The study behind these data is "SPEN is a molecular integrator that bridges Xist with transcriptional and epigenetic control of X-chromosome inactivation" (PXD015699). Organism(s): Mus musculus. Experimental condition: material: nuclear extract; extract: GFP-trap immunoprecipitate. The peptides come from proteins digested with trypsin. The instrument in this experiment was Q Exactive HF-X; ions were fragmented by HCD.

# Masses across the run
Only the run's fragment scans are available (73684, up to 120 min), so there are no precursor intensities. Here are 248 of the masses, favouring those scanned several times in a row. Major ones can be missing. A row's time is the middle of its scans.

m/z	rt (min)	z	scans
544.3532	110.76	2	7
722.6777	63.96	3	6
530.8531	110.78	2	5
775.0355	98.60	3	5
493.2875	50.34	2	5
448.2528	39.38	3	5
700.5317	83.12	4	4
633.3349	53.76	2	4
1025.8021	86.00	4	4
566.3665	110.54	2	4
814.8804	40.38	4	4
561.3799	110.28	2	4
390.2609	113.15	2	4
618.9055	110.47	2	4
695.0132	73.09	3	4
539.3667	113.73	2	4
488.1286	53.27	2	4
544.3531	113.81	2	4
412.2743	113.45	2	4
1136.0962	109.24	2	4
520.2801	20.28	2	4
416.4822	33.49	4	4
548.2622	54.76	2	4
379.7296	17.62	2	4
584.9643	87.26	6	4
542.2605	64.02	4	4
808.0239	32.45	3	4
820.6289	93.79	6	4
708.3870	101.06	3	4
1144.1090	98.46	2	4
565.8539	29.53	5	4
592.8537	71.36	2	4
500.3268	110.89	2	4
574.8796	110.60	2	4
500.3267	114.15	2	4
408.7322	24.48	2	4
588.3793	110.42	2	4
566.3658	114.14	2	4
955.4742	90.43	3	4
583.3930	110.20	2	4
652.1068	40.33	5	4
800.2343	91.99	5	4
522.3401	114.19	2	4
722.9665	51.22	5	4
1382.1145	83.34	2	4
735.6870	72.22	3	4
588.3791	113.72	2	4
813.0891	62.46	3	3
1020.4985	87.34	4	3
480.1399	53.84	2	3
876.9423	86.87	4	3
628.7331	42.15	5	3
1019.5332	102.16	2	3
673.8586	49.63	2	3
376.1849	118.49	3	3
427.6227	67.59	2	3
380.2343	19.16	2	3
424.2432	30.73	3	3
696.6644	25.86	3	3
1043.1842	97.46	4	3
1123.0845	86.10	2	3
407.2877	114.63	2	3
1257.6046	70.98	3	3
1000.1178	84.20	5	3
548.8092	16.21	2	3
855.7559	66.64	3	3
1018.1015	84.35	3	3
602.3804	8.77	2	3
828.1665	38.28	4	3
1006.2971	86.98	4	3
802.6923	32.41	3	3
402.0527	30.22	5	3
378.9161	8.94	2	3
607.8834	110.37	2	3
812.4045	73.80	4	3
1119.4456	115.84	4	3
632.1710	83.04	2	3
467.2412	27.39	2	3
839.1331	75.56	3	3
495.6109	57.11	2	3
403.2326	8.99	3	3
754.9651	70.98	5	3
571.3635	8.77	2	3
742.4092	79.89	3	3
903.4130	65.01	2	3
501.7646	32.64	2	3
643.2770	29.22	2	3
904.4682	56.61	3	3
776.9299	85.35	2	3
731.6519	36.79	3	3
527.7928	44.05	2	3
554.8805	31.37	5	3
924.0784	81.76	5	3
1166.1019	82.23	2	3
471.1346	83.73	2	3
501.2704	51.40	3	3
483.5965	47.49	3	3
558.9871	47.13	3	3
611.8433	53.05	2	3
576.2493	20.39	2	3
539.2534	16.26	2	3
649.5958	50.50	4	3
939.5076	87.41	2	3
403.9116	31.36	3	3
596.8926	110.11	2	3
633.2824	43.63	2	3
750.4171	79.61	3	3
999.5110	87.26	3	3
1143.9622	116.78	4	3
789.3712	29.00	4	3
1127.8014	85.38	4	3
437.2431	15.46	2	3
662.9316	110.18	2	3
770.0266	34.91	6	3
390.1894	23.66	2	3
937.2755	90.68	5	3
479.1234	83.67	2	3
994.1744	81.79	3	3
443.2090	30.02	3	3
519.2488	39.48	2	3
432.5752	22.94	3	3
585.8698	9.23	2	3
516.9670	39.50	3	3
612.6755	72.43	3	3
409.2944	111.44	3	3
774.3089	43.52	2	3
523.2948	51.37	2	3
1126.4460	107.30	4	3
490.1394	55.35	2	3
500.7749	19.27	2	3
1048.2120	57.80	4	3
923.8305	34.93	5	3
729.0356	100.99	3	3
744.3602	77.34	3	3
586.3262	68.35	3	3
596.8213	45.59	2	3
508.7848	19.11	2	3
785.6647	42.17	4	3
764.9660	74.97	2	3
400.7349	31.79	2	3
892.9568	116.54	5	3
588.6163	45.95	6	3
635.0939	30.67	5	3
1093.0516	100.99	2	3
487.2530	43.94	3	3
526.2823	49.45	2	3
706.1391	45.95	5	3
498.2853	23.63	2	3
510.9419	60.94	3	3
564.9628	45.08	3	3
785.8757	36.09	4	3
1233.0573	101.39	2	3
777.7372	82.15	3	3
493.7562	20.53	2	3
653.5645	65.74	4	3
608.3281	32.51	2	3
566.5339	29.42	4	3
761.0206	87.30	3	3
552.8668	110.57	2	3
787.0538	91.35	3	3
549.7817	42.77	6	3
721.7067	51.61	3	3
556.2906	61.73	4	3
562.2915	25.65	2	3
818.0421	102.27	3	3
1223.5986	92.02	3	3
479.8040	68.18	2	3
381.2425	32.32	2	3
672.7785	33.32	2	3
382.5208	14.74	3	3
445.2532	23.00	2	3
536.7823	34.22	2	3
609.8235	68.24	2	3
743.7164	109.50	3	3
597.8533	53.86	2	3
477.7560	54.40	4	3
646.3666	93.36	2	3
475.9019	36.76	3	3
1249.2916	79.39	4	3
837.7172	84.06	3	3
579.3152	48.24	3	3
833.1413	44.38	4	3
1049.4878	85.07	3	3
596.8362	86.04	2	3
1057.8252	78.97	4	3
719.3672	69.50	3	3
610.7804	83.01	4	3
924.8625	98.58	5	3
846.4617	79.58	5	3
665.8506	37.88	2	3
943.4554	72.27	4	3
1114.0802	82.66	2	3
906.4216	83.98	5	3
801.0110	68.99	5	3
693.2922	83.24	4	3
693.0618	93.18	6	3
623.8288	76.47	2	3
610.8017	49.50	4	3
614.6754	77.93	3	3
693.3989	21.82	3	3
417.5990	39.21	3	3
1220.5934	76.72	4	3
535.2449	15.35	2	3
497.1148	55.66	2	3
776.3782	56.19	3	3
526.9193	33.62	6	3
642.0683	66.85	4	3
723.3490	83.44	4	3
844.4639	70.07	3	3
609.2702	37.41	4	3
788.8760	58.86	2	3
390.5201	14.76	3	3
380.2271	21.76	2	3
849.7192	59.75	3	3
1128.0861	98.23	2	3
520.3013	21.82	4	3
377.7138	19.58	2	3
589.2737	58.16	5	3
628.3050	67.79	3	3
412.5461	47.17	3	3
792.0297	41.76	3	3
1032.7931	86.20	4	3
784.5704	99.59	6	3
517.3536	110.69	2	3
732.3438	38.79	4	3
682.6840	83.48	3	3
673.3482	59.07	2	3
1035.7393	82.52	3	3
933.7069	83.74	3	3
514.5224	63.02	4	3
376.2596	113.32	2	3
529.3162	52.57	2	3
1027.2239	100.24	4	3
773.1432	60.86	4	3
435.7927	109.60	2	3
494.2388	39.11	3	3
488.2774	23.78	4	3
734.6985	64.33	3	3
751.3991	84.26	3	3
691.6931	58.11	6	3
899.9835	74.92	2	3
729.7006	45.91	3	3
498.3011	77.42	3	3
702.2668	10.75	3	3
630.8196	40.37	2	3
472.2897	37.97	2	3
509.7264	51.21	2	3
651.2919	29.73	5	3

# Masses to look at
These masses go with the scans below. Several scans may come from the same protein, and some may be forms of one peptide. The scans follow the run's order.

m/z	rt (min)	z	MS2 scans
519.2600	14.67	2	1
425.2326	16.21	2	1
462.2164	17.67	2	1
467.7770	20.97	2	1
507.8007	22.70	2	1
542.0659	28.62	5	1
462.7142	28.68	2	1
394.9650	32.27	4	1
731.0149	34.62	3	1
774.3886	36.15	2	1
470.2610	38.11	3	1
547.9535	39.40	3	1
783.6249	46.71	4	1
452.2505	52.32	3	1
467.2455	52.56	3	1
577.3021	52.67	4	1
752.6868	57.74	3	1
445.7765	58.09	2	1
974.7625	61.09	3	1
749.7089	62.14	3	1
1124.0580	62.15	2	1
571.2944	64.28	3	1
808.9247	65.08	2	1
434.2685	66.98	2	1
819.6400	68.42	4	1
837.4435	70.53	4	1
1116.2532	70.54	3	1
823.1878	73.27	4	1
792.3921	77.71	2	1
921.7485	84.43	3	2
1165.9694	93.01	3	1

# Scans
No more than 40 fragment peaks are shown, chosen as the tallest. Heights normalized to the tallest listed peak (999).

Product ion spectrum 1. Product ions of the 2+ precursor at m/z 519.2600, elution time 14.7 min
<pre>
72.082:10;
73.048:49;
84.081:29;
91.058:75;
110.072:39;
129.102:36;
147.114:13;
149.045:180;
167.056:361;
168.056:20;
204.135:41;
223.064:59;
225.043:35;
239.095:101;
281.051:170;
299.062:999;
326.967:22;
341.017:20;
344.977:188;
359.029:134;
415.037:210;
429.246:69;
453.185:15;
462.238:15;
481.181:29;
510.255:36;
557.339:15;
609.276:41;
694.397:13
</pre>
Ranking:
1) KKGDDCLMK | 0.90
Source protein: Serine/threonine-protein kinase H1 (Pskh1, Q91YA2)
What each peak is:
- 84.08: immonium K-NH3
- 129.10: y1-H2O
- 147.11: y1
- 429.25: b4
- 510.26: precursor-H2O^2
- 609.28: y5

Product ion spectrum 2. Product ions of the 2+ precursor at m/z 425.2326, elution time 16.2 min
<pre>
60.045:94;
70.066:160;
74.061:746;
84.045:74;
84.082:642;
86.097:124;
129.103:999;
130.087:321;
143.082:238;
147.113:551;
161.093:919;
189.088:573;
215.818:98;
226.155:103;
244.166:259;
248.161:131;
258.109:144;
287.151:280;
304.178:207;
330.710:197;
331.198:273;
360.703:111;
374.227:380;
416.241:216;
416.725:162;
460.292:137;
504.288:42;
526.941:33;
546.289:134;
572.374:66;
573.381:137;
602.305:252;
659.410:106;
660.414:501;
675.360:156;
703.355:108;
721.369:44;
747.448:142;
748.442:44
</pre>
Ranking:
1) FRPSNTK | 0.90
Source protein: Wings apart-like protein homolog (Wapl, Q65Z40)
What each peak is:
- 60.05: immonium S
- 70.07: immonium P
- 74.06: immonium T
- 84.08: immonium K-NH3
- 129.10: y1-H2O
- 130.09: y1-NH3
- 147.11: y1
- 248.16: y2
- 287.15: b2-NH3
- 304.18: b2
- 416.73: precursor-NH3^2
- 546.29: y5
- 602.31: b5
- 675.36: a6
- 703.36: b6

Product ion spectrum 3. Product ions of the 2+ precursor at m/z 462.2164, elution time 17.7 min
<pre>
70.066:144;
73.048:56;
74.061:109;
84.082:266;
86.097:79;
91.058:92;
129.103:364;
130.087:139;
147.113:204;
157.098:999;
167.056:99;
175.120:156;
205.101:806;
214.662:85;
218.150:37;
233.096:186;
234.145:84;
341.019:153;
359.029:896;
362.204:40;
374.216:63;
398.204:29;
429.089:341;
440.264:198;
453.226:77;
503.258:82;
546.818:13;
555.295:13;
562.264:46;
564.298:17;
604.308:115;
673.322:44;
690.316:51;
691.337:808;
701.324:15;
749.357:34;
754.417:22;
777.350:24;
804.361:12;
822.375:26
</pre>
Ranking:
1) TMSTEQAR | 0.99
Source protein: Transcription initiation factor TFIID subunit 1 (Taf1, Q80UV9)
What each peak is:
- 74.06: a1
- 175.12: y1
- 205.10: a2
- 233.10: b2
- 374.22: y3
- 503.26: y4
- 604.31: y5
- 673.32: y6-H2O
- 691.34: y6
- 804.36: y7-H2O
- 822.38: y7

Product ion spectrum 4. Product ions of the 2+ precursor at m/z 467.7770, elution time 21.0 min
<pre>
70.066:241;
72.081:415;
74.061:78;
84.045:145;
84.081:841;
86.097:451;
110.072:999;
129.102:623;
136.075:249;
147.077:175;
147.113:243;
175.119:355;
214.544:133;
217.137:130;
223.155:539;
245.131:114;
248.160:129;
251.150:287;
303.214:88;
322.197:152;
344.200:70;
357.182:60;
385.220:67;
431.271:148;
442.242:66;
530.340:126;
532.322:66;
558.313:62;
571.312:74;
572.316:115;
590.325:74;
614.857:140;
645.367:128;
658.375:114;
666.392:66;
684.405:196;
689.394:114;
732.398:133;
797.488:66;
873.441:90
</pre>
Ranking:
1) HIISVHTK | 0.50
2) HILSVHTK | 0.50
The sequence fits with Ile and with Leu.
Source protein: Zinc finger X-chromosomal protein (Zfx, P17012) (or a close relative)
What each peak is for the first candidate:
- 72.08: immonium V
- 74.06: immonium T
- 84.08: immonium K-NH3
- 86.10: immonium L/I
- 110.07: immonium H
- 129.10: y1-H2O
- 147.11: y1
- 223.16: a2
- 248.16: y2
- 251.15: b2
- 344.20: b6^2
- 385.22: y3
- 532.32: b5-H2O
- 666.39: y6-H2O
- 684.41: y6
- 797.49: y7

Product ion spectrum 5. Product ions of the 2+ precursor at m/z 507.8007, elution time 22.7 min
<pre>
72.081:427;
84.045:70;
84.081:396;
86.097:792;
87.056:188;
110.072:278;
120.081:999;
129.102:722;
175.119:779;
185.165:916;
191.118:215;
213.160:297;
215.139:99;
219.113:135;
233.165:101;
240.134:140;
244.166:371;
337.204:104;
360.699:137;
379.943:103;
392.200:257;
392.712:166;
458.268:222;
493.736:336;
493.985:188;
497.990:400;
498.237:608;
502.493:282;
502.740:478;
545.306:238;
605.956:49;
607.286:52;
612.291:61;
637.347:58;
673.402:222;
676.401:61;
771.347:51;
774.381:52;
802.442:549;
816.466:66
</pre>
Ranking:
1) VIEKQLER | 0.99
Source protein: STING ER exit protein (Steep1, Q8VDP2)
What each peak is:
- 72.08: immonium V
- 84.05: immonium E-H2O
- 84.08: immonium K-NH3
- 86.10: immonium L/I
- 175.12: y1
- 185.17: a2
- 213.16: b2
- 337.20: y5^2
- 458.27: y7^2
- 545.31: y4
- 673.40: y5
- 802.44: y6

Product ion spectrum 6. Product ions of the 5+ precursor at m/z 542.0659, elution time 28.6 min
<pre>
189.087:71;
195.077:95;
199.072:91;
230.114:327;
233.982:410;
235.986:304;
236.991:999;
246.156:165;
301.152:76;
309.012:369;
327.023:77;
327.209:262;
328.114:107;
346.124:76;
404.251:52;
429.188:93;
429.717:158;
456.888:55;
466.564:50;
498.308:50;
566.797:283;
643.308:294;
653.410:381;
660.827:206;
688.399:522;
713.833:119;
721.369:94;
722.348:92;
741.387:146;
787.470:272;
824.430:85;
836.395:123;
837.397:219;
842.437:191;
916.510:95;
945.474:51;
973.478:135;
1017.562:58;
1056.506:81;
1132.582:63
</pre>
Ranking:
1) TQASKDRPDATNTGMDTEVGLNKEK | 0.90
Source protein: Telomeric repeat-binding factor 1 (Terf1, P70371)
What each peak is:
- 230.11: b2
- 301.15: b3
- 328.11: int. DTE-H2O
- 346.12: int. DTE
- 404.25: y3
- 566.80: y10^2
- 643.31: b12^2
- 660.83: y12^2
- 688.40: y6
- 713.83: b14-NH3^2
- 722.35: b14^2
- 787.47: y7
- 916.51: y8
- 1017.56: y9
- 1132.58: y10
Likely also present: RIVEQDTMPPKGVR (3+, m/z 542.63): b4 498.31, y6 653.41, b6 741.39, b7 842.44, b8 973.48

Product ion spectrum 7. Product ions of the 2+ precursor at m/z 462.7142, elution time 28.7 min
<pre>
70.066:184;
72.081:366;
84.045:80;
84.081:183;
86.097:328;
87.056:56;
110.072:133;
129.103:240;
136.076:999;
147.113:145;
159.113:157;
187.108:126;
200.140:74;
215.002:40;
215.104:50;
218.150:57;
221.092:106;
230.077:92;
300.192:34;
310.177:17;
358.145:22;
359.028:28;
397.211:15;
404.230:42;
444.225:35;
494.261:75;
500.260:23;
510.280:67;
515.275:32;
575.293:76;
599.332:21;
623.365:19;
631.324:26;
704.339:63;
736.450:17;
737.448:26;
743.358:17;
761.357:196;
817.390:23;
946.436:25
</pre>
Ranking:
1) YGEGNWAK | 0.99
Source protein: Telomeric repeat-binding factor 1 (Terf1, P70371)
What each peak is:
- 84.05: immonium E-H2O
- 84.08: immonium K-NH3
- 87.06: immonium N
- 129.10: y1-H2O
- 136.08: immonium Y
- 147.11: y1
- 200.14: y2-H2O
- 218.15: y2
- 221.09: b2
- 404.23: y3
- 500.26: y4-H2O
- 575.29: y5
- 704.34: y6
- 761.36: y7
Likely also present: VDNLEADHPSYK (3+, m/z 463.22): b2 215.10, y2 310.18, y3 397.21, y4 494.26, y5 631.32, y7 817.39

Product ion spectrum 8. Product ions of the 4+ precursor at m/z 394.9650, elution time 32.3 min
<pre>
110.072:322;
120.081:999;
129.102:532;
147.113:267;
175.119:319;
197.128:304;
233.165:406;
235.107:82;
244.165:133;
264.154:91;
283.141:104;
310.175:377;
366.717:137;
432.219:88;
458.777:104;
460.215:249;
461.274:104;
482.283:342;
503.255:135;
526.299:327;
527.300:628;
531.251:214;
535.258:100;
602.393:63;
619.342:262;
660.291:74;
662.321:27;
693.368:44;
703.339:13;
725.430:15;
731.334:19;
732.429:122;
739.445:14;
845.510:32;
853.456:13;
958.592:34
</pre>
Ranking:
1) TRDSAEAIIHGLHR with an M+1 precursor | 0.99
Source protein: Telomeric repeat-binding factor 1 (Terf1, P70371)
What each peak is:
- 110.07: immonium H
- 175.12: y1
- 310.18: y5^2
- 366.72: y6^2
- 432.22: a4
- 458.78: y8^2
- 460.22: b4
- 482.28: y4
- 503.26: a5
- 531.25: b5
- 619.34: y5
- 660.29: b6
- 703.34: a7
- 731.33: b7
- 732.43: y6
- 845.51: y7

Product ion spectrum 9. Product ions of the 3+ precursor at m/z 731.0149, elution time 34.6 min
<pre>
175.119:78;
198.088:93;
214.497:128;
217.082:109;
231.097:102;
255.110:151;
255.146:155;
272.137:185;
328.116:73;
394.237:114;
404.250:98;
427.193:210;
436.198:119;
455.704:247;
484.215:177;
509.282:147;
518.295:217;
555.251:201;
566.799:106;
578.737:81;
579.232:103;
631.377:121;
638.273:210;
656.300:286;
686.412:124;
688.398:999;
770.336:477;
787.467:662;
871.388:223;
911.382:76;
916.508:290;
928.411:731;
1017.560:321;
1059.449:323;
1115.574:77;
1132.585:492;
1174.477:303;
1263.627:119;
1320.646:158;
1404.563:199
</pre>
Against scan 6, this peptide measures about 515.27 Da lighter. Shared peaks include scan 6's y3, y6, y7, y8, y9, y10 and y10^2.
Ranking:
1) DRPDATNTGMDTEVGLNKEK | 0.99
Source protein: Telomeric repeat-binding factor 1 (Terf1, P70371)
What each peak is:
- 217.08: int. DT
- 231.10: int. TE
- 255.11: b2-NH3
- 272.14: b2
- 394.24: y7^2
- 404.25: y3
- 427.19: b8-H2O^2
- 436.20: b8^2
- 455.70: b9-H2O^2
- 484.22: b4
- 509.28: y9^2
- 518.30: y4
- 555.25: b5
- 566.80: y10^2
- 578.74: b11-H2O^2
- 579.23: b11-NH3^2
- 631.38: y5
- 638.27: b12^2
- 656.30: b6
- 688.40: y6
- 770.34: b7
- 787.47: y7
- 871.39: b8
- 911.38: b9-NH3
- 916.51: y8
- 928.41: b9
- 1017.56: y9
- 1059.45: b10
- 1132.59: y10
- 1174.48: b11
- 1263.63: y11
- 1320.65: y12
- 1404.56: b13

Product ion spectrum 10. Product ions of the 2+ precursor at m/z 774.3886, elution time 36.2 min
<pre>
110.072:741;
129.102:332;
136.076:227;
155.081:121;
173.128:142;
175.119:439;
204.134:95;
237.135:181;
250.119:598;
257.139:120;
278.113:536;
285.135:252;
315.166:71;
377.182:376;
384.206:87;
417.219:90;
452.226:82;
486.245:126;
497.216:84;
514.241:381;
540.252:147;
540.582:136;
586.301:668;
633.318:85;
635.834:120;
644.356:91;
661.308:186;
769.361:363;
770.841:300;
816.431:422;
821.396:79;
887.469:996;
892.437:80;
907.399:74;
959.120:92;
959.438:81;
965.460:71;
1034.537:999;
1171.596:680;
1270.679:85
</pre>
Ranking:
1) NYVHFAATQVQNR | 0.99
Source protein: E3 ubiquitin-protein ligase TRIM33 (Trim33, Q99PP7)
What each peak is:
- 110.07: immonium H
- 136.08: immonium Y
- 175.12: y1
- 237.14: int. VH
- 250.12: a2
- 257.14: int. HF-CO
- 278.11: b2
- 285.14: int. HF
- 377.18: b3
- 384.21: int. VHF
- 417.22: y3
- 486.25: a4
- 497.22: b4-NH3
- 514.24: b4
- 586.30: y10^2
- 633.32: a5
- 635.83: y11^2
- 661.31: b5
- 816.43: y7
- 887.47: y8
- 1034.54: y9
- 1171.60: y10

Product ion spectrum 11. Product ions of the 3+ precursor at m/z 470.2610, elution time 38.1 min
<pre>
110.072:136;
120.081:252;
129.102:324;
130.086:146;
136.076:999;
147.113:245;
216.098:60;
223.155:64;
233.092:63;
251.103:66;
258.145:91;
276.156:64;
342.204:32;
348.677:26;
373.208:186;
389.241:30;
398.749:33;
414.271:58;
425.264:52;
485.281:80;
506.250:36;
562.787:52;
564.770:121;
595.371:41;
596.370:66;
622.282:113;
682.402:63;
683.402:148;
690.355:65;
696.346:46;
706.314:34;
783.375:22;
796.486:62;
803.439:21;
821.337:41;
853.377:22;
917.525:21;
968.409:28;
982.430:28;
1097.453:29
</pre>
Ranking:
1) YSQIKDATILEK | 0.90
Source protein: RING finger protein 17 (Rnf17, Q99MV7)
What each peak is:
- 129.10: y1-H2O
- 130.09: y1-NH3
- 136.08: immonium Y
- 147.11: y1
- 216.10: int. SQ
- 233.09: b2-H2O
- 251.10: b2
- 258.15: y2-H2O
- 276.16: y2
- 389.24: y3
- 917.53: y8

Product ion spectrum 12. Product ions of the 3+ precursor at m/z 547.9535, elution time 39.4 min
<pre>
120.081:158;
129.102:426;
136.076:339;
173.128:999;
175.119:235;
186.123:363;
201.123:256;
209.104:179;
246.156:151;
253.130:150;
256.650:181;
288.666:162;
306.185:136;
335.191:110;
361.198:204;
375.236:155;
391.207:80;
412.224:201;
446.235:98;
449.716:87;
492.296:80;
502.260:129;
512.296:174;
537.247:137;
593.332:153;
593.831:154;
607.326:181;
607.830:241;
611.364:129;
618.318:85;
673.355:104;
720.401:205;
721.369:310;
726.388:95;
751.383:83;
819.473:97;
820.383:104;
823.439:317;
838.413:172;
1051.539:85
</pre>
Ranking:
1) SLPGVHNVSTLSDTSK | 0.90
Source protein: Zinc finger protein 809 (Zfp809, G3X9G7)
What each peak is:
- 129.10: y1-H2O
- 173.13: a2
- 201.12: b2
- 335.19: y3
- 391.21: int. PGVH
- 446.24: b9^2
- 537.25: y5
- 721.37: y14^2
- 751.38: y7
- 838.41: y8
- 1051.54: y10
Likely also present: IVAHAVEVPDVHTVR (3+, m/z 547.97): y1 175.12, y3 375.24, y4 512.30, y5 611.36, b7 720.40, y6 726.39, b8 819.47, y7 823.44

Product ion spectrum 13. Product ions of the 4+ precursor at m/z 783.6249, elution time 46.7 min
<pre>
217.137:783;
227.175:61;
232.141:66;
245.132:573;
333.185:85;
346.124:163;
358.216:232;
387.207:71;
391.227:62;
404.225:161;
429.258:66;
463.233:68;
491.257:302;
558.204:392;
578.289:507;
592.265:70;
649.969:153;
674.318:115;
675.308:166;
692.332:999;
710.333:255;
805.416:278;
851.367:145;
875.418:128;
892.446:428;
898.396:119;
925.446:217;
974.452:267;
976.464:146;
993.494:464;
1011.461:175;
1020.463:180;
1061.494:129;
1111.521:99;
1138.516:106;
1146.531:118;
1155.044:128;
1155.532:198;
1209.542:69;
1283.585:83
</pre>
Ranking:
1) MLLAAGSAAAGNNHRDDDTASVTSLNSSATGR | 0.90
Source protein: Transcription initiation factor TFIID subunit 1 (Taf1, Q80UV9)
What each peak is:
- 217.14: a2
- 227.18: int. LL
- 232.14: y2
- 245.13: b2
- 333.19: y3
- 358.22: b3
- 404.23: y4
- 491.26: y5
- 578.29: y6
- 674.32: y7-H2O
- 675.31: y7-NH3
- 692.33: y7
- 805.42: y8
- 875.42: y9-NH3
- 892.45: y9
- 976.46: y10-NH3
- 993.49: y10
- 1011.46: b21-H2O^2
- 1020.46: b21^2
- 1061.49: b22-NH3^2
- 1111.52: b23-H2O^2
- 1155.53: b24-NH3^2

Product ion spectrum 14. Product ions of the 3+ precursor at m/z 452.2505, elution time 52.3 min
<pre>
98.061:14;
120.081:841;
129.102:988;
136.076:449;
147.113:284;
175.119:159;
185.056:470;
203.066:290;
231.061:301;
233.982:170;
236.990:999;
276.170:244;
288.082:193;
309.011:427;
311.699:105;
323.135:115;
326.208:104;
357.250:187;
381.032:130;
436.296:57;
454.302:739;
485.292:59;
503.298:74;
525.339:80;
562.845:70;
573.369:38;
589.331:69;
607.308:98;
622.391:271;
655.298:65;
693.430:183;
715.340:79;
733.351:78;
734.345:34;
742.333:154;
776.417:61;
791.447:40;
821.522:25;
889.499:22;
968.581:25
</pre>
Ranking:
1) DDGVFKAPAPPLK | 0.99
Source protein: Wings apart-like protein homolog (Wapl, Q65Z40)
What each peak is:
- 120.08: immonium F
- 129.10: y1-H2O
- 147.11: y1
- 203.07: a2
- 231.06: b2
- 276.17: int. FK
- 288.08: b3
- 311.70: y6^2
- 357.25: y3
- 454.30: y4
- 525.34: y5
- 562.85: y11^2
- 622.39: y6
- 693.43: y7
- 715.34: b7-H2O
- 733.35: b7
- 821.52: y8

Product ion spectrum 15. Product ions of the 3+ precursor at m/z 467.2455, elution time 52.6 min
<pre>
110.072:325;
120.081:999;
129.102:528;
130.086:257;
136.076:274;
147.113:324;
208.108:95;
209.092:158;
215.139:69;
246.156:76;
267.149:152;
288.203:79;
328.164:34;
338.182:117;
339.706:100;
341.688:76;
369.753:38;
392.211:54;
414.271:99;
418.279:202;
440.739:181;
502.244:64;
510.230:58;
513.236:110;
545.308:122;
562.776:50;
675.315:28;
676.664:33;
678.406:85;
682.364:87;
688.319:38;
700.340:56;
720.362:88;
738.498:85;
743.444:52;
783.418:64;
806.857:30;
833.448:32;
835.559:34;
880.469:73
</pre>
Ranking:
1) QPFFPTHMGPIK | 0.99
Source protein: Transcription initiation factor TFIID subunit 1 (Taf1, Q80UV9)
What each peak is:
- 110.07: immonium H
- 120.08: immonium F
- 129.10: y1-H2O
- 130.09: y1-NH3
- 147.11: y1
- 208.11: b2-H2O
- 209.09: b2-NH3
- 341.69: y6^2
- 392.21: y7^2
- 414.27: y4
- 440.74: y8^2
- 502.24: b4-H2O
- 513.24: b9-H2O^2
- 545.31: y5
- 682.36: y6
- 700.34: b6-H2O
- 783.42: y7
- 880.47: y8

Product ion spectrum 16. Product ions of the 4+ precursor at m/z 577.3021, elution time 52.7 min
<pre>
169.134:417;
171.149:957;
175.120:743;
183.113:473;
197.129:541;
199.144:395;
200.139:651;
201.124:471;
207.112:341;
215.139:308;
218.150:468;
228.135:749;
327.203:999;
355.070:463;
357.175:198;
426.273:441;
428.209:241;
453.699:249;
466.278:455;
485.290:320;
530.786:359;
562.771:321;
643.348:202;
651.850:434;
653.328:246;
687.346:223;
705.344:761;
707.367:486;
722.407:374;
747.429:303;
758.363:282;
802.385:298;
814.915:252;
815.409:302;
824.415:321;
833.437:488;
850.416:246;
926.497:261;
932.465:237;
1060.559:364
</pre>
Ranking:
1) VVQVYADTQEINLKGDSEVAK | 0.90
Source protein: E3 ubiquitin-protein ligase TRIM33 (Trim33, Q99PP7)
What each peak is:
- 171.15: a2
- 199.14: b2
- 200.14: y2-H2O
- 201.12: y2-NH3
- 218.15: y2
- 228.14: int. VQ
- 327.20: b3
- 357.18: int. EIN
- 426.27: b4
- 530.79: y10^2
- 643.35: b6-NH3
- 651.85: y12^2
- 705.34: y7
- 707.37: y13-NH3^2
- 814.92: y15-H2O^2
- 815.41: y15-NH3^2
- 833.44: y8
- 1060.56: y10

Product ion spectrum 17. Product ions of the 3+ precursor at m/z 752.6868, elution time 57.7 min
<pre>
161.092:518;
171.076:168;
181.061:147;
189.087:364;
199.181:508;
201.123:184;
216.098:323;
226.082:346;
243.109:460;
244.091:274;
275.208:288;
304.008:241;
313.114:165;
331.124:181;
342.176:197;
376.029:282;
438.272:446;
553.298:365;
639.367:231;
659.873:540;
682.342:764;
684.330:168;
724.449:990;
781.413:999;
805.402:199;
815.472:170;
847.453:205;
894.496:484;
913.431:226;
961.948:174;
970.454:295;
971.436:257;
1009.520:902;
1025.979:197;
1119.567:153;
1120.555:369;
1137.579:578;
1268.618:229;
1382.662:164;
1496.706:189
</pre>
Ranking:
1) TSQNSELNNMQDLVEDYKK | 0.99
Source protein: Keratin, type II cytoskeletal 2 epidermal (KRT2, P35908, Homo sapiens) (or a close relative), a common contaminant
What each peak is:
- 161.09: a2
- 171.08: b2-H2O
- 189.09: b2
- 216.10: int. SQ
- 243.11: int. QN
- 244.09: int. QD
- 275.21: y2
- 313.11: int. NSE-H2O
- 331.12: int. NSE
- 342.18: int. LNN
- 438.27: y3
- 553.30: y4
- 682.34: y5
- 781.41: y6
- 805.40: y13^2
- 894.50: y7
- 913.43: y15^2
- 961.95: y16-NH3^2
- 970.45: y16^2
- 1009.52: y8
- 1025.98: y17-NH3^2
- 1119.57: y9-H2O
- 1120.56: y9-NH3
- 1137.58: y9
- 1268.62: y10
- 1382.66: y11
- 1496.71: y12

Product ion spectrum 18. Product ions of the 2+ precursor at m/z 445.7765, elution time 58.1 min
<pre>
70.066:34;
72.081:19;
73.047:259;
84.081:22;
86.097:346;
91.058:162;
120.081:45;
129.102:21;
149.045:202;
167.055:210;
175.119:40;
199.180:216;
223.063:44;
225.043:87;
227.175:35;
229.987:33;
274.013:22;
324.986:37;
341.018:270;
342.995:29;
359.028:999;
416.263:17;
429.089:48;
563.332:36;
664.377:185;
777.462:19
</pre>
Ranking:
1) LITFQLR | 0.99
Source protein: E3 ubiquitin-protein ligase TRIM33 (Trim33, Q99PP7) (or a close relative)
What each peak is:
- 86.10: immonium L/I
- 120.08: immonium F
- 175.12: y1
- 199.18: a2
- 227.18: b2
- 416.26: y3
- 563.33: y4
- 664.38: y5
- 777.46: y6

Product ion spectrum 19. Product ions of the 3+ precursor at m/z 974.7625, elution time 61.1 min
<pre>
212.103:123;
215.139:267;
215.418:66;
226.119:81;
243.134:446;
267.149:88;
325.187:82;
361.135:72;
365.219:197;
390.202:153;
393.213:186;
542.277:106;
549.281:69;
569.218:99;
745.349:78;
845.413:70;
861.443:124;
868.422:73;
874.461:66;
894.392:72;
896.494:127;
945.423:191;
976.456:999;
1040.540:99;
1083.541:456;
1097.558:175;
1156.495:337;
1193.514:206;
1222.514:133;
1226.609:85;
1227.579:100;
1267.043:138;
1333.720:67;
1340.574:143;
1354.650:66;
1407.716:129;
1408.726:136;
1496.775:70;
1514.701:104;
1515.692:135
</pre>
Ranking:
1) LEFFGFEDHDETGGDEGGSGSSNYKIK | 0.90
Source protein: Wings apart-like protein homolog (Wapl, Q65Z40)
What each peak is:
- 215.14: a2
- 243.13: b2
- 390.20: b3
- 549.28: y11^2
- 896.49: y8
- 1040.54: y10
- 1097.56: y11
- 1156.50: y22-NH3^2
- 1193.51: y23^2
- 1226.61: y12
- 1267.04: y24^2
- 1340.57: y25^2

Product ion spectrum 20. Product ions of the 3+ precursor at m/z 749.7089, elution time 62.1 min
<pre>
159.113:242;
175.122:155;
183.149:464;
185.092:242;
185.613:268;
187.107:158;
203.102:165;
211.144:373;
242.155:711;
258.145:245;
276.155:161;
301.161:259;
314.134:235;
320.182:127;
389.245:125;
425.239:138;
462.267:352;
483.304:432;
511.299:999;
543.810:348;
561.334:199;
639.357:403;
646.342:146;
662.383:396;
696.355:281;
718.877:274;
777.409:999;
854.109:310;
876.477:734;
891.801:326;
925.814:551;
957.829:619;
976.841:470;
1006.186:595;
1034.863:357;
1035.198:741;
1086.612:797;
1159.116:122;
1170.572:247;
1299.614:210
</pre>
Ranking:
1) SVNGQQSTETEPLVDTVSSIR | 0.90
Source protein: Telomeric repeat-binding factor 1 (Terf1, P70371)
What each peak is:
- 159.11: a2
- 187.11: b2
- 425.24: int. PLVD
- 462.27: y4
- 543.81: y10^2
- 561.33: y5
- 662.38: y6
- 777.41: y7
- 876.48: y8
- 1086.61: y10

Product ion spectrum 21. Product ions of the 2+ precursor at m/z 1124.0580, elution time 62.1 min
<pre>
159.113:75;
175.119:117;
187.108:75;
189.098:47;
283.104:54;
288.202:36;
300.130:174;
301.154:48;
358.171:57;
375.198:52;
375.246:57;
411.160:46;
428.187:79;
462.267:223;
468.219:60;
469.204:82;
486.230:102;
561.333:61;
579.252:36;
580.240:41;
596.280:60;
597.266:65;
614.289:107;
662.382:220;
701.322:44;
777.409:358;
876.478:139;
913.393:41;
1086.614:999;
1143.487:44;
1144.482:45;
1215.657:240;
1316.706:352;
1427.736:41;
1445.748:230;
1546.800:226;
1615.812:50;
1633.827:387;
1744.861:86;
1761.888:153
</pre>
Same neutral mass as scan 20, in a different charge state and at about the same time. The peaks in common include that scan's b2, y4, y5, y6, y7, y8 and y10.
Ranking:
1) SVNGQQSTETEPLVDTVSSIR | 0.99
Source protein: Telomeric repeat-binding factor 1 (Terf1, P70371)
What each peak is:
- 159.11: a2
- 175.12: y1
- 187.11: b2
- 288.20: y2
- 300.13: int. NGQ
- 301.15: b3
- 358.17: b4
- 428.19: int. NGQQ
- 462.27: y4
- 468.22: b5-H2O
- 469.20: b5-NH3
- 486.23: b5
- 561.33: y5
- 596.28: b6-H2O
- 597.27: b6-NH3
- 614.29: b6
- 662.38: y6
- 701.32: b7
- 777.41: y7
- 876.48: y8
- 913.39: b9-H2O
- 1086.61: y10
- 1143.49: b11-H2O
- 1144.48: b11-NH3
- 1215.66: y11
- 1316.71: y12
- 1427.74: y13-H2O
- 1445.75: y13
- 1546.80: y14
- 1615.81: y15-H2O
- 1633.83: y15
- 1744.86: y16-NH3
- 1761.89: y16

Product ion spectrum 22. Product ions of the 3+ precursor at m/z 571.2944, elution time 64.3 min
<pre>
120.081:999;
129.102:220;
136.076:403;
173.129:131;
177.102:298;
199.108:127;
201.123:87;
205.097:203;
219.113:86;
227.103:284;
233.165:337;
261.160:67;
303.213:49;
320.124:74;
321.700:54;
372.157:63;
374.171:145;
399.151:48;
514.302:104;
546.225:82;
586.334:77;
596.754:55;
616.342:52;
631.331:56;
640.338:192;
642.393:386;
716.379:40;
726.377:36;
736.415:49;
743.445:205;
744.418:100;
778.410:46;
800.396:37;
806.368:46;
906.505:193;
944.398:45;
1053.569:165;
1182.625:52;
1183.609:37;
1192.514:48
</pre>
Ranking:
1) IFGDPEFYTPLERK | 0.99
Source protein: Telomeric repeat-binding factor 1 (Terf1, P70371)
What each peak is:
- 120.08: immonium F
- 129.10: y1-H2O
- 136.08: immonium Y
- 177.10: int. FG-CO
- 199.11: int. TP
- 205.10: int. FG
- 227.10: int. PE
- 233.17: a2
- 261.16: b2
- 303.21: y2
- 320.12: int. FGD
- 321.70: y5^2
- 374.17: int. PEF
- 399.15: int. GDPE
- 631.33: y10-H2O^2
- 640.34: y10^2
- 642.39: y5
- 743.45: y6
- 806.37: b7
- 906.51: y7
- 1053.57: y8
- 1182.63: y9

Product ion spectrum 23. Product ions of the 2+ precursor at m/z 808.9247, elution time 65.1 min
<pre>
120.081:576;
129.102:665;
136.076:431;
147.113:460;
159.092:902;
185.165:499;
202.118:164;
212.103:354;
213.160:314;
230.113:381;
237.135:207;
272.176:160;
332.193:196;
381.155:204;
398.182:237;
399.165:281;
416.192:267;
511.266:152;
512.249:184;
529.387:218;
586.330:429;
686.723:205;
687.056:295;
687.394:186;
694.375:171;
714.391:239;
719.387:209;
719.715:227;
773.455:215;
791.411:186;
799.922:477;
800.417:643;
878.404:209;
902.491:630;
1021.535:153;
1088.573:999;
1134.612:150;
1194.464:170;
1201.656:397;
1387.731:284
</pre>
Ranking:
1) QTWLWEEDRILK | 0.99
Source protein: Telomeric repeat-binding factor 1 (Terf1, P70371)
What each peak is:
- 129.10: y1-H2O
- 147.11: y1
- 159.09: immonium W
- 202.12: a2
- 212.10: b2-H2O
- 230.11: b2
- 398.18: b3-H2O
- 399.17: b3-NH3
- 416.19: b3
- 511.27: b4-H2O
- 512.25: b4-NH3
- 529.39: y4
- 694.38: y10^2
- 773.46: y6
- 799.92: precursor-H2O^2
- 800.42: precursor-NH3^2
- 902.49: y7
- 1088.57: y8
- 1201.66: y9
- 1387.73: y10

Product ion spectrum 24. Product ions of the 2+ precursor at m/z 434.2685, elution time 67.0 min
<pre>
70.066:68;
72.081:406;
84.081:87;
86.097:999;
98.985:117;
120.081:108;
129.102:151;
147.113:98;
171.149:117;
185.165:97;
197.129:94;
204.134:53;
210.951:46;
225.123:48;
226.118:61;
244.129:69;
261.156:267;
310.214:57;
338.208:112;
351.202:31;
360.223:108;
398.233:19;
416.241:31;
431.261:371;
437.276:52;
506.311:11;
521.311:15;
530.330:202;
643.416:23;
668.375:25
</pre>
Ranking:
1) [-17.0265]-QLIVLGNK | 0.99
Source protein: Nitric oxide-associated protein 1 (Noa1, Q9JJG9)
What each peak is:
- 72.08: immonium V
- 84.08: immonium K-NH3
- 86.10: immonium L/I
- 129.10: y1-H2O
- 147.11: y1
- 197.13: a2
- 225.12: b2
- 244.13: y2-NH3
- 261.16: y2
- 310.21: a3
- 338.21: b3
- 431.26: y4
- 437.28: b4
- 530.33: y5
- 643.42: y6

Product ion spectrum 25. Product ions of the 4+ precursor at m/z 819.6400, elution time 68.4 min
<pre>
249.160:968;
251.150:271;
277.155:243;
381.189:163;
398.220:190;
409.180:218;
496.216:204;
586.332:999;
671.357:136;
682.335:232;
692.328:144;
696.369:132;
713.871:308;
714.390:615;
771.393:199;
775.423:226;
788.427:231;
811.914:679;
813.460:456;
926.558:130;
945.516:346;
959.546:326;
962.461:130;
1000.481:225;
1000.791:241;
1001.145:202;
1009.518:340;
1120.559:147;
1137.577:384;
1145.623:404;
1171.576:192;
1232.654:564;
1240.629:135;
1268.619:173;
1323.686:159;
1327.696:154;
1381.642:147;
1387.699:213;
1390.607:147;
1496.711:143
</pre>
Ranking:
1) YLDGLTAERTSQN[+0.9840]SELNNMQDLVEDYKK | 0.35
2) YLDGLTAERTSQNSELNN[+0.9840]MQDLVEDYKK | 0.25
3) YLDGLTAERTSQ[+0.9840]NSELNNMQDLVEDYKK | 0.15
4) YLDGLTAERTSQNSELN[+0.9840]NMQDLVEDYKK | 0.05
5) something else | 0.20
The doubt is over which residue is modified.
Source protein: Keratin, type II cytoskeletal 2 epidermal (KRT2, P35908, Homo sapiens) (or a close relative), a common contaminant, if the peptide is right
What each peak is for the first candidate:
- 249.16: a2
- 277.16: b2
- 682.34: y5
- 1000.48: y26^3
- 1009.52: y8
- 1120.56: b10
- 1137.58: y9
- 1268.62: y10
- 1496.71: y12

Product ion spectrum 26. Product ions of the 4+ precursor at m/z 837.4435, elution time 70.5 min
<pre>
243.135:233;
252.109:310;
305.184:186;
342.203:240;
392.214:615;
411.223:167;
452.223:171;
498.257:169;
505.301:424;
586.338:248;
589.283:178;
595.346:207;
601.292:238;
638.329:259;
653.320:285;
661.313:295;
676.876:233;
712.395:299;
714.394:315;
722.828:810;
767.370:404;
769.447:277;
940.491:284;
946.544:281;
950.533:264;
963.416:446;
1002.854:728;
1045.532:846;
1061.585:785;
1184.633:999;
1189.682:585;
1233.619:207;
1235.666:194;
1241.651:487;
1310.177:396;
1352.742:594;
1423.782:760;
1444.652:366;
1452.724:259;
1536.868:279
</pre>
Ranking:
1) VLESVTVHNPENQSYLIAYKDSQLIISSAK | 0.99
Source protein: Wings apart-like protein homolog (Wapl, Q65Z40)
What each peak is:
- 243.14: int. LE
- 252.11: int. HN
- 305.18: y3
- 342.20: b3
- 392.21: y4
- 411.22: b4-H2O
- 452.22: int. TVHN
- 505.30: y5
- 586.34: y11-H2O^2
- 595.35: y11^2
- 676.88: y12^2
- 712.40: y13^2
- 940.49: y25^3
- 950.53: y17^2
- 1045.53: y28^3
- 1061.59: y10
- 1184.63: y21^2
- 1189.68: y11
- 1241.65: y22^2
- 1310.18: y23^2
- 1352.74: y12
- 1423.78: y13
- 1536.87: y14

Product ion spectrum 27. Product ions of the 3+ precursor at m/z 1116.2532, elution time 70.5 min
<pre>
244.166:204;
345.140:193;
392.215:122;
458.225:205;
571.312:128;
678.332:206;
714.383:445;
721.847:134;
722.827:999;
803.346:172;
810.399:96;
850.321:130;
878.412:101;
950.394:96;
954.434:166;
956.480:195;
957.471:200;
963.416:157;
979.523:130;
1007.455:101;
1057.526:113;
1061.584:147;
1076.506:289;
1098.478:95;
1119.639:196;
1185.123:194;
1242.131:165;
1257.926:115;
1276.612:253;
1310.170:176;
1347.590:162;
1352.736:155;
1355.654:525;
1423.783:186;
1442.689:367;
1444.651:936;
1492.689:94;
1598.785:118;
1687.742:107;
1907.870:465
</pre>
The same neutral mass as scan 26, at another charge and at about the same time. Shared peaks include scan 26's y4, y10, y12, y13 and y23^2.
Ranking:
1) VLESVTVHNPENQSYLIAYKDSQLIISSAK | 0.60
2) something else | 0.40
Source protein: Wings apart-like protein homolog (Wapl, Q65Z40), if the peptide is right
What each peak is:
- 392.22: y4
- 979.52: b9
- 1061.58: y10
- 1310.17: y23^2
- 1352.74: y12
- 1423.78: y13

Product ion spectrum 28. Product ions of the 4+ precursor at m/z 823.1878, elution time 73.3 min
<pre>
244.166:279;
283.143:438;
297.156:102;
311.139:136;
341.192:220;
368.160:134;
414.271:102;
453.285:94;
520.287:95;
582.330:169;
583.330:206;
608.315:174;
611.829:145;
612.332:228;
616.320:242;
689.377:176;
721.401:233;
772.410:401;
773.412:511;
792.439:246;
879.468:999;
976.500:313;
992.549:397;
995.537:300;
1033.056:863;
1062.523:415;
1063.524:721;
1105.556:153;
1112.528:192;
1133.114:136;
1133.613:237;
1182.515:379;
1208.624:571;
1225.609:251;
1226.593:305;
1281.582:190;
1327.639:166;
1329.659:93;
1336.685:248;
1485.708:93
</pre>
Ranking:
1) GTFGGNIIQHSIPAVELRQPFFPTHMGPIK | 0.60
2) something else | 0.40
Source protein: Transcription initiation factor TFIID subunit 1 (Taf1, Q80UV9), if the peptide is right
What each peak is:
- 414.27: y4
- 995.54: y27^3
- 1033.06: y18^2
- 1133.11: y20^2
- 1133.61: y20^2 M+1
Likely also present: FYQDTISALNFTAR (2+, m/z 823.91): b2 311.14, y5 608.32, y6 721.40, y7 792.44, y8 879.47, y9 992.55, y11 1208.62, y12 1336.69

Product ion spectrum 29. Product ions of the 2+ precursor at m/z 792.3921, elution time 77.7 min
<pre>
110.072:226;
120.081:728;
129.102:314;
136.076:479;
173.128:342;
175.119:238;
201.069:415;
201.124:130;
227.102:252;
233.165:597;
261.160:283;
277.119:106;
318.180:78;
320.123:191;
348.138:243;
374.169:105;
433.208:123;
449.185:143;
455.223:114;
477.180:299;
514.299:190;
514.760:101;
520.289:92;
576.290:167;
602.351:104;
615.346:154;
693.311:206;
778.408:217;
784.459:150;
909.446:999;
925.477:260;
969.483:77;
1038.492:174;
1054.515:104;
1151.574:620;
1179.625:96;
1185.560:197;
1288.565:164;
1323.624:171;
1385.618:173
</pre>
Against scan 22, this peptide measures about 128.09 Da lighter. The peaks in common include scan 22's b2. Shifted by that mass: scan 22's y2 to 175.12 (y1 here), y5 to 514.30 (y4 here), y6 to 615.35 (y5 here), y7 to 778.41 (y6 here), y8 to 925.48 (y7 here).
Ranking:
1) IFGDPEFYTPLER | 0.99
Source protein: Telomeric repeat-binding factor 1 (Terf1, P70371)
What each peak is:
- 120.08: immonium F
- 136.08: immonium Y
- 175.12: y1
- 227.10: int. PE
- 233.17: a2
- 261.16: b2
- 277.12: int. EF
- 318.18: b3
- 320.12: int. FGD
- 374.17: int. PEF
- 433.21: b4
- 514.30: y4
- 576.29: y9^2
- 615.35: y5
- 778.41: y6
- 925.48: y7
- 1054.52: y8
- 1151.57: y9
- 1323.62: y11

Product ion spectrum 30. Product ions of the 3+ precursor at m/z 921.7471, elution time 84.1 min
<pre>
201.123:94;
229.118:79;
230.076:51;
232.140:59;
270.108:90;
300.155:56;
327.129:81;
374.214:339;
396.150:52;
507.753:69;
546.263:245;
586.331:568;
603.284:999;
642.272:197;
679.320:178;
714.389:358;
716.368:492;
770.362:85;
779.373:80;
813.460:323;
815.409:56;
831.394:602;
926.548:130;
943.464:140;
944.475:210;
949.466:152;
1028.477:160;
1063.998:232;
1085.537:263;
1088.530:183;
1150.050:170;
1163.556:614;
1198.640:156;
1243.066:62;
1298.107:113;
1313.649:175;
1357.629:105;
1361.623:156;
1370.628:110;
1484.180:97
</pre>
Ranking: none found

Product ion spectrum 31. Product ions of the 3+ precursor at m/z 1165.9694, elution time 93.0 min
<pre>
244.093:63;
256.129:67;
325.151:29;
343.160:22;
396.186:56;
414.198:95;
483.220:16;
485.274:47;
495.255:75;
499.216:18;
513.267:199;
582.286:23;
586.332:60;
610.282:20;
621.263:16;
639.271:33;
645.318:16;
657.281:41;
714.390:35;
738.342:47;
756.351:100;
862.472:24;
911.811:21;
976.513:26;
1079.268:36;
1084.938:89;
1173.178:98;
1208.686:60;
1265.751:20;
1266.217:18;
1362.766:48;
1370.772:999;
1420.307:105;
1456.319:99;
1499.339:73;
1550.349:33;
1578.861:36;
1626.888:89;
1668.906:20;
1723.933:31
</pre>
Ranking: no confident match

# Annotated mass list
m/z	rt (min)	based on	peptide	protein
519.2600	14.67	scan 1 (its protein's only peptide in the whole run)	KKGDDCLMK	Pskh1 (rests on one peptide)
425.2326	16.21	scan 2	FRPSNTK	Wapl
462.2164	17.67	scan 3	TMSTEQAR	Taf1
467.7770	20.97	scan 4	HIISVHTK (I or L uncertain)	Zfx (or a close relative)
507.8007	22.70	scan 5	VIEKQLER	Steep1
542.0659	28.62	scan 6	TQASKDRPDATNTGMDTEVGLNKEK	Terf1
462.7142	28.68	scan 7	YGEGNWAK	Terf1
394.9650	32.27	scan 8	TRDSAEAIIHGLHR with an M+1 precursor	Terf1
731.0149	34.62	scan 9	DRPDATNTGMDTEVGLNKEK	Terf1
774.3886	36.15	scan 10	NYVHFAATQVQNR	Trim33
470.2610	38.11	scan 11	YSQIKDATILEK	Rnf17
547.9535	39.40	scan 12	SLPGVHNVSTLSDTSK	Zfp809
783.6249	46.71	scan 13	MLLAAGSAAAGNNHRDDDTASVTSLNSSATGR	Taf1
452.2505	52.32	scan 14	DDGVFKAPAPPLK	Wapl
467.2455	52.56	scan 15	QPFFPTHMGPIK	Taf1
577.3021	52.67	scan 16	VVQVYADTQEINLKGDSEVAK	Trim33
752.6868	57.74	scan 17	TSQNSELNNMQDLVEDYKK	KRT2 of Homo sapiens (or a close relative), a contaminant
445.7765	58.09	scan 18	LITFQLR	Trim33 (or a close relative)
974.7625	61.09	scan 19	LEFFGFEDHDETGGDEGGSGSSNYKIK	Wapl
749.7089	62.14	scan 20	SVNGQQSTETEPLVDTVSSIR	Terf1
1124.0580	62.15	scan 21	SVNGQQSTETEPLVDTVSSIR	Terf1
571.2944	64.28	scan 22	IFGDPEFYTPLERK	Terf1
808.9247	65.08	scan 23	QTWLWEEDRILK	Terf1
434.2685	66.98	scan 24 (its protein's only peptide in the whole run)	[-17.0265]-QLIVLGNK	Noa1 (rests on one peptide)
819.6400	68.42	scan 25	YLDGLTAERTSQN[+0.9840]SELNNMQDLVEDYKK (only a guess)	KRT2 of Homo sapiens (or a close relative), a contaminant, if the peptide is right
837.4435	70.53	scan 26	VLESVTVHNPENQSYLIAYKDSQLIISSAK	Wapl
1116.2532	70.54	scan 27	VLESVTVHNPENQSYLIAYKDSQLIISSAK (uncertain)	Wapl, if the peptide is right
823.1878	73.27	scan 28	GTFGGNIIQHSIPAVELRQPFFPTHMGPIK (uncertain)	Taf1, if the peptide is right
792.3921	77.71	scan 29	IFGDPEFYTPLER	Terf1
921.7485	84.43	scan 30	unknown	-
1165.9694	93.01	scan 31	unknown	-

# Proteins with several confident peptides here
- Scans 2, 14, 19 and 26: 4 peptides of Wings apart-like protein homolog (Wapl, Q65Z40). These scans cover residues 421-427, 434-460, 601-613 and 867-896 of its 1200 residues. Scan 27 may belong here too.
- Scans 3, 13 and 15: 3 peptides of Transcription initiation factor TFIID subunit 1 (Taf1, Q80UV9). These scans cover residues 621-632, 1052-1059 and 1153-1184 of its 1891 residues. Scan 28 may belong here too.
- Scans 6, 7, 8, 9, 20, 21, 22, 23 and 29: 8 peptides of Telomeric repeat-binding factor 1 (Terf1, P70371). These scans cover residues 88-101, 187-200, 258-303, 368-379 and 385-392 of its 421 residues.
- Scans 10, 16 and 18: 3 peptides of E3 ubiquitin-protein ligase TRIM33 (Trim33, Q99PP7). These scans cover residues 351-363, 450-456 and 1059-1079 of its 1142 residues. 1 of the peptides could also come from a close relative.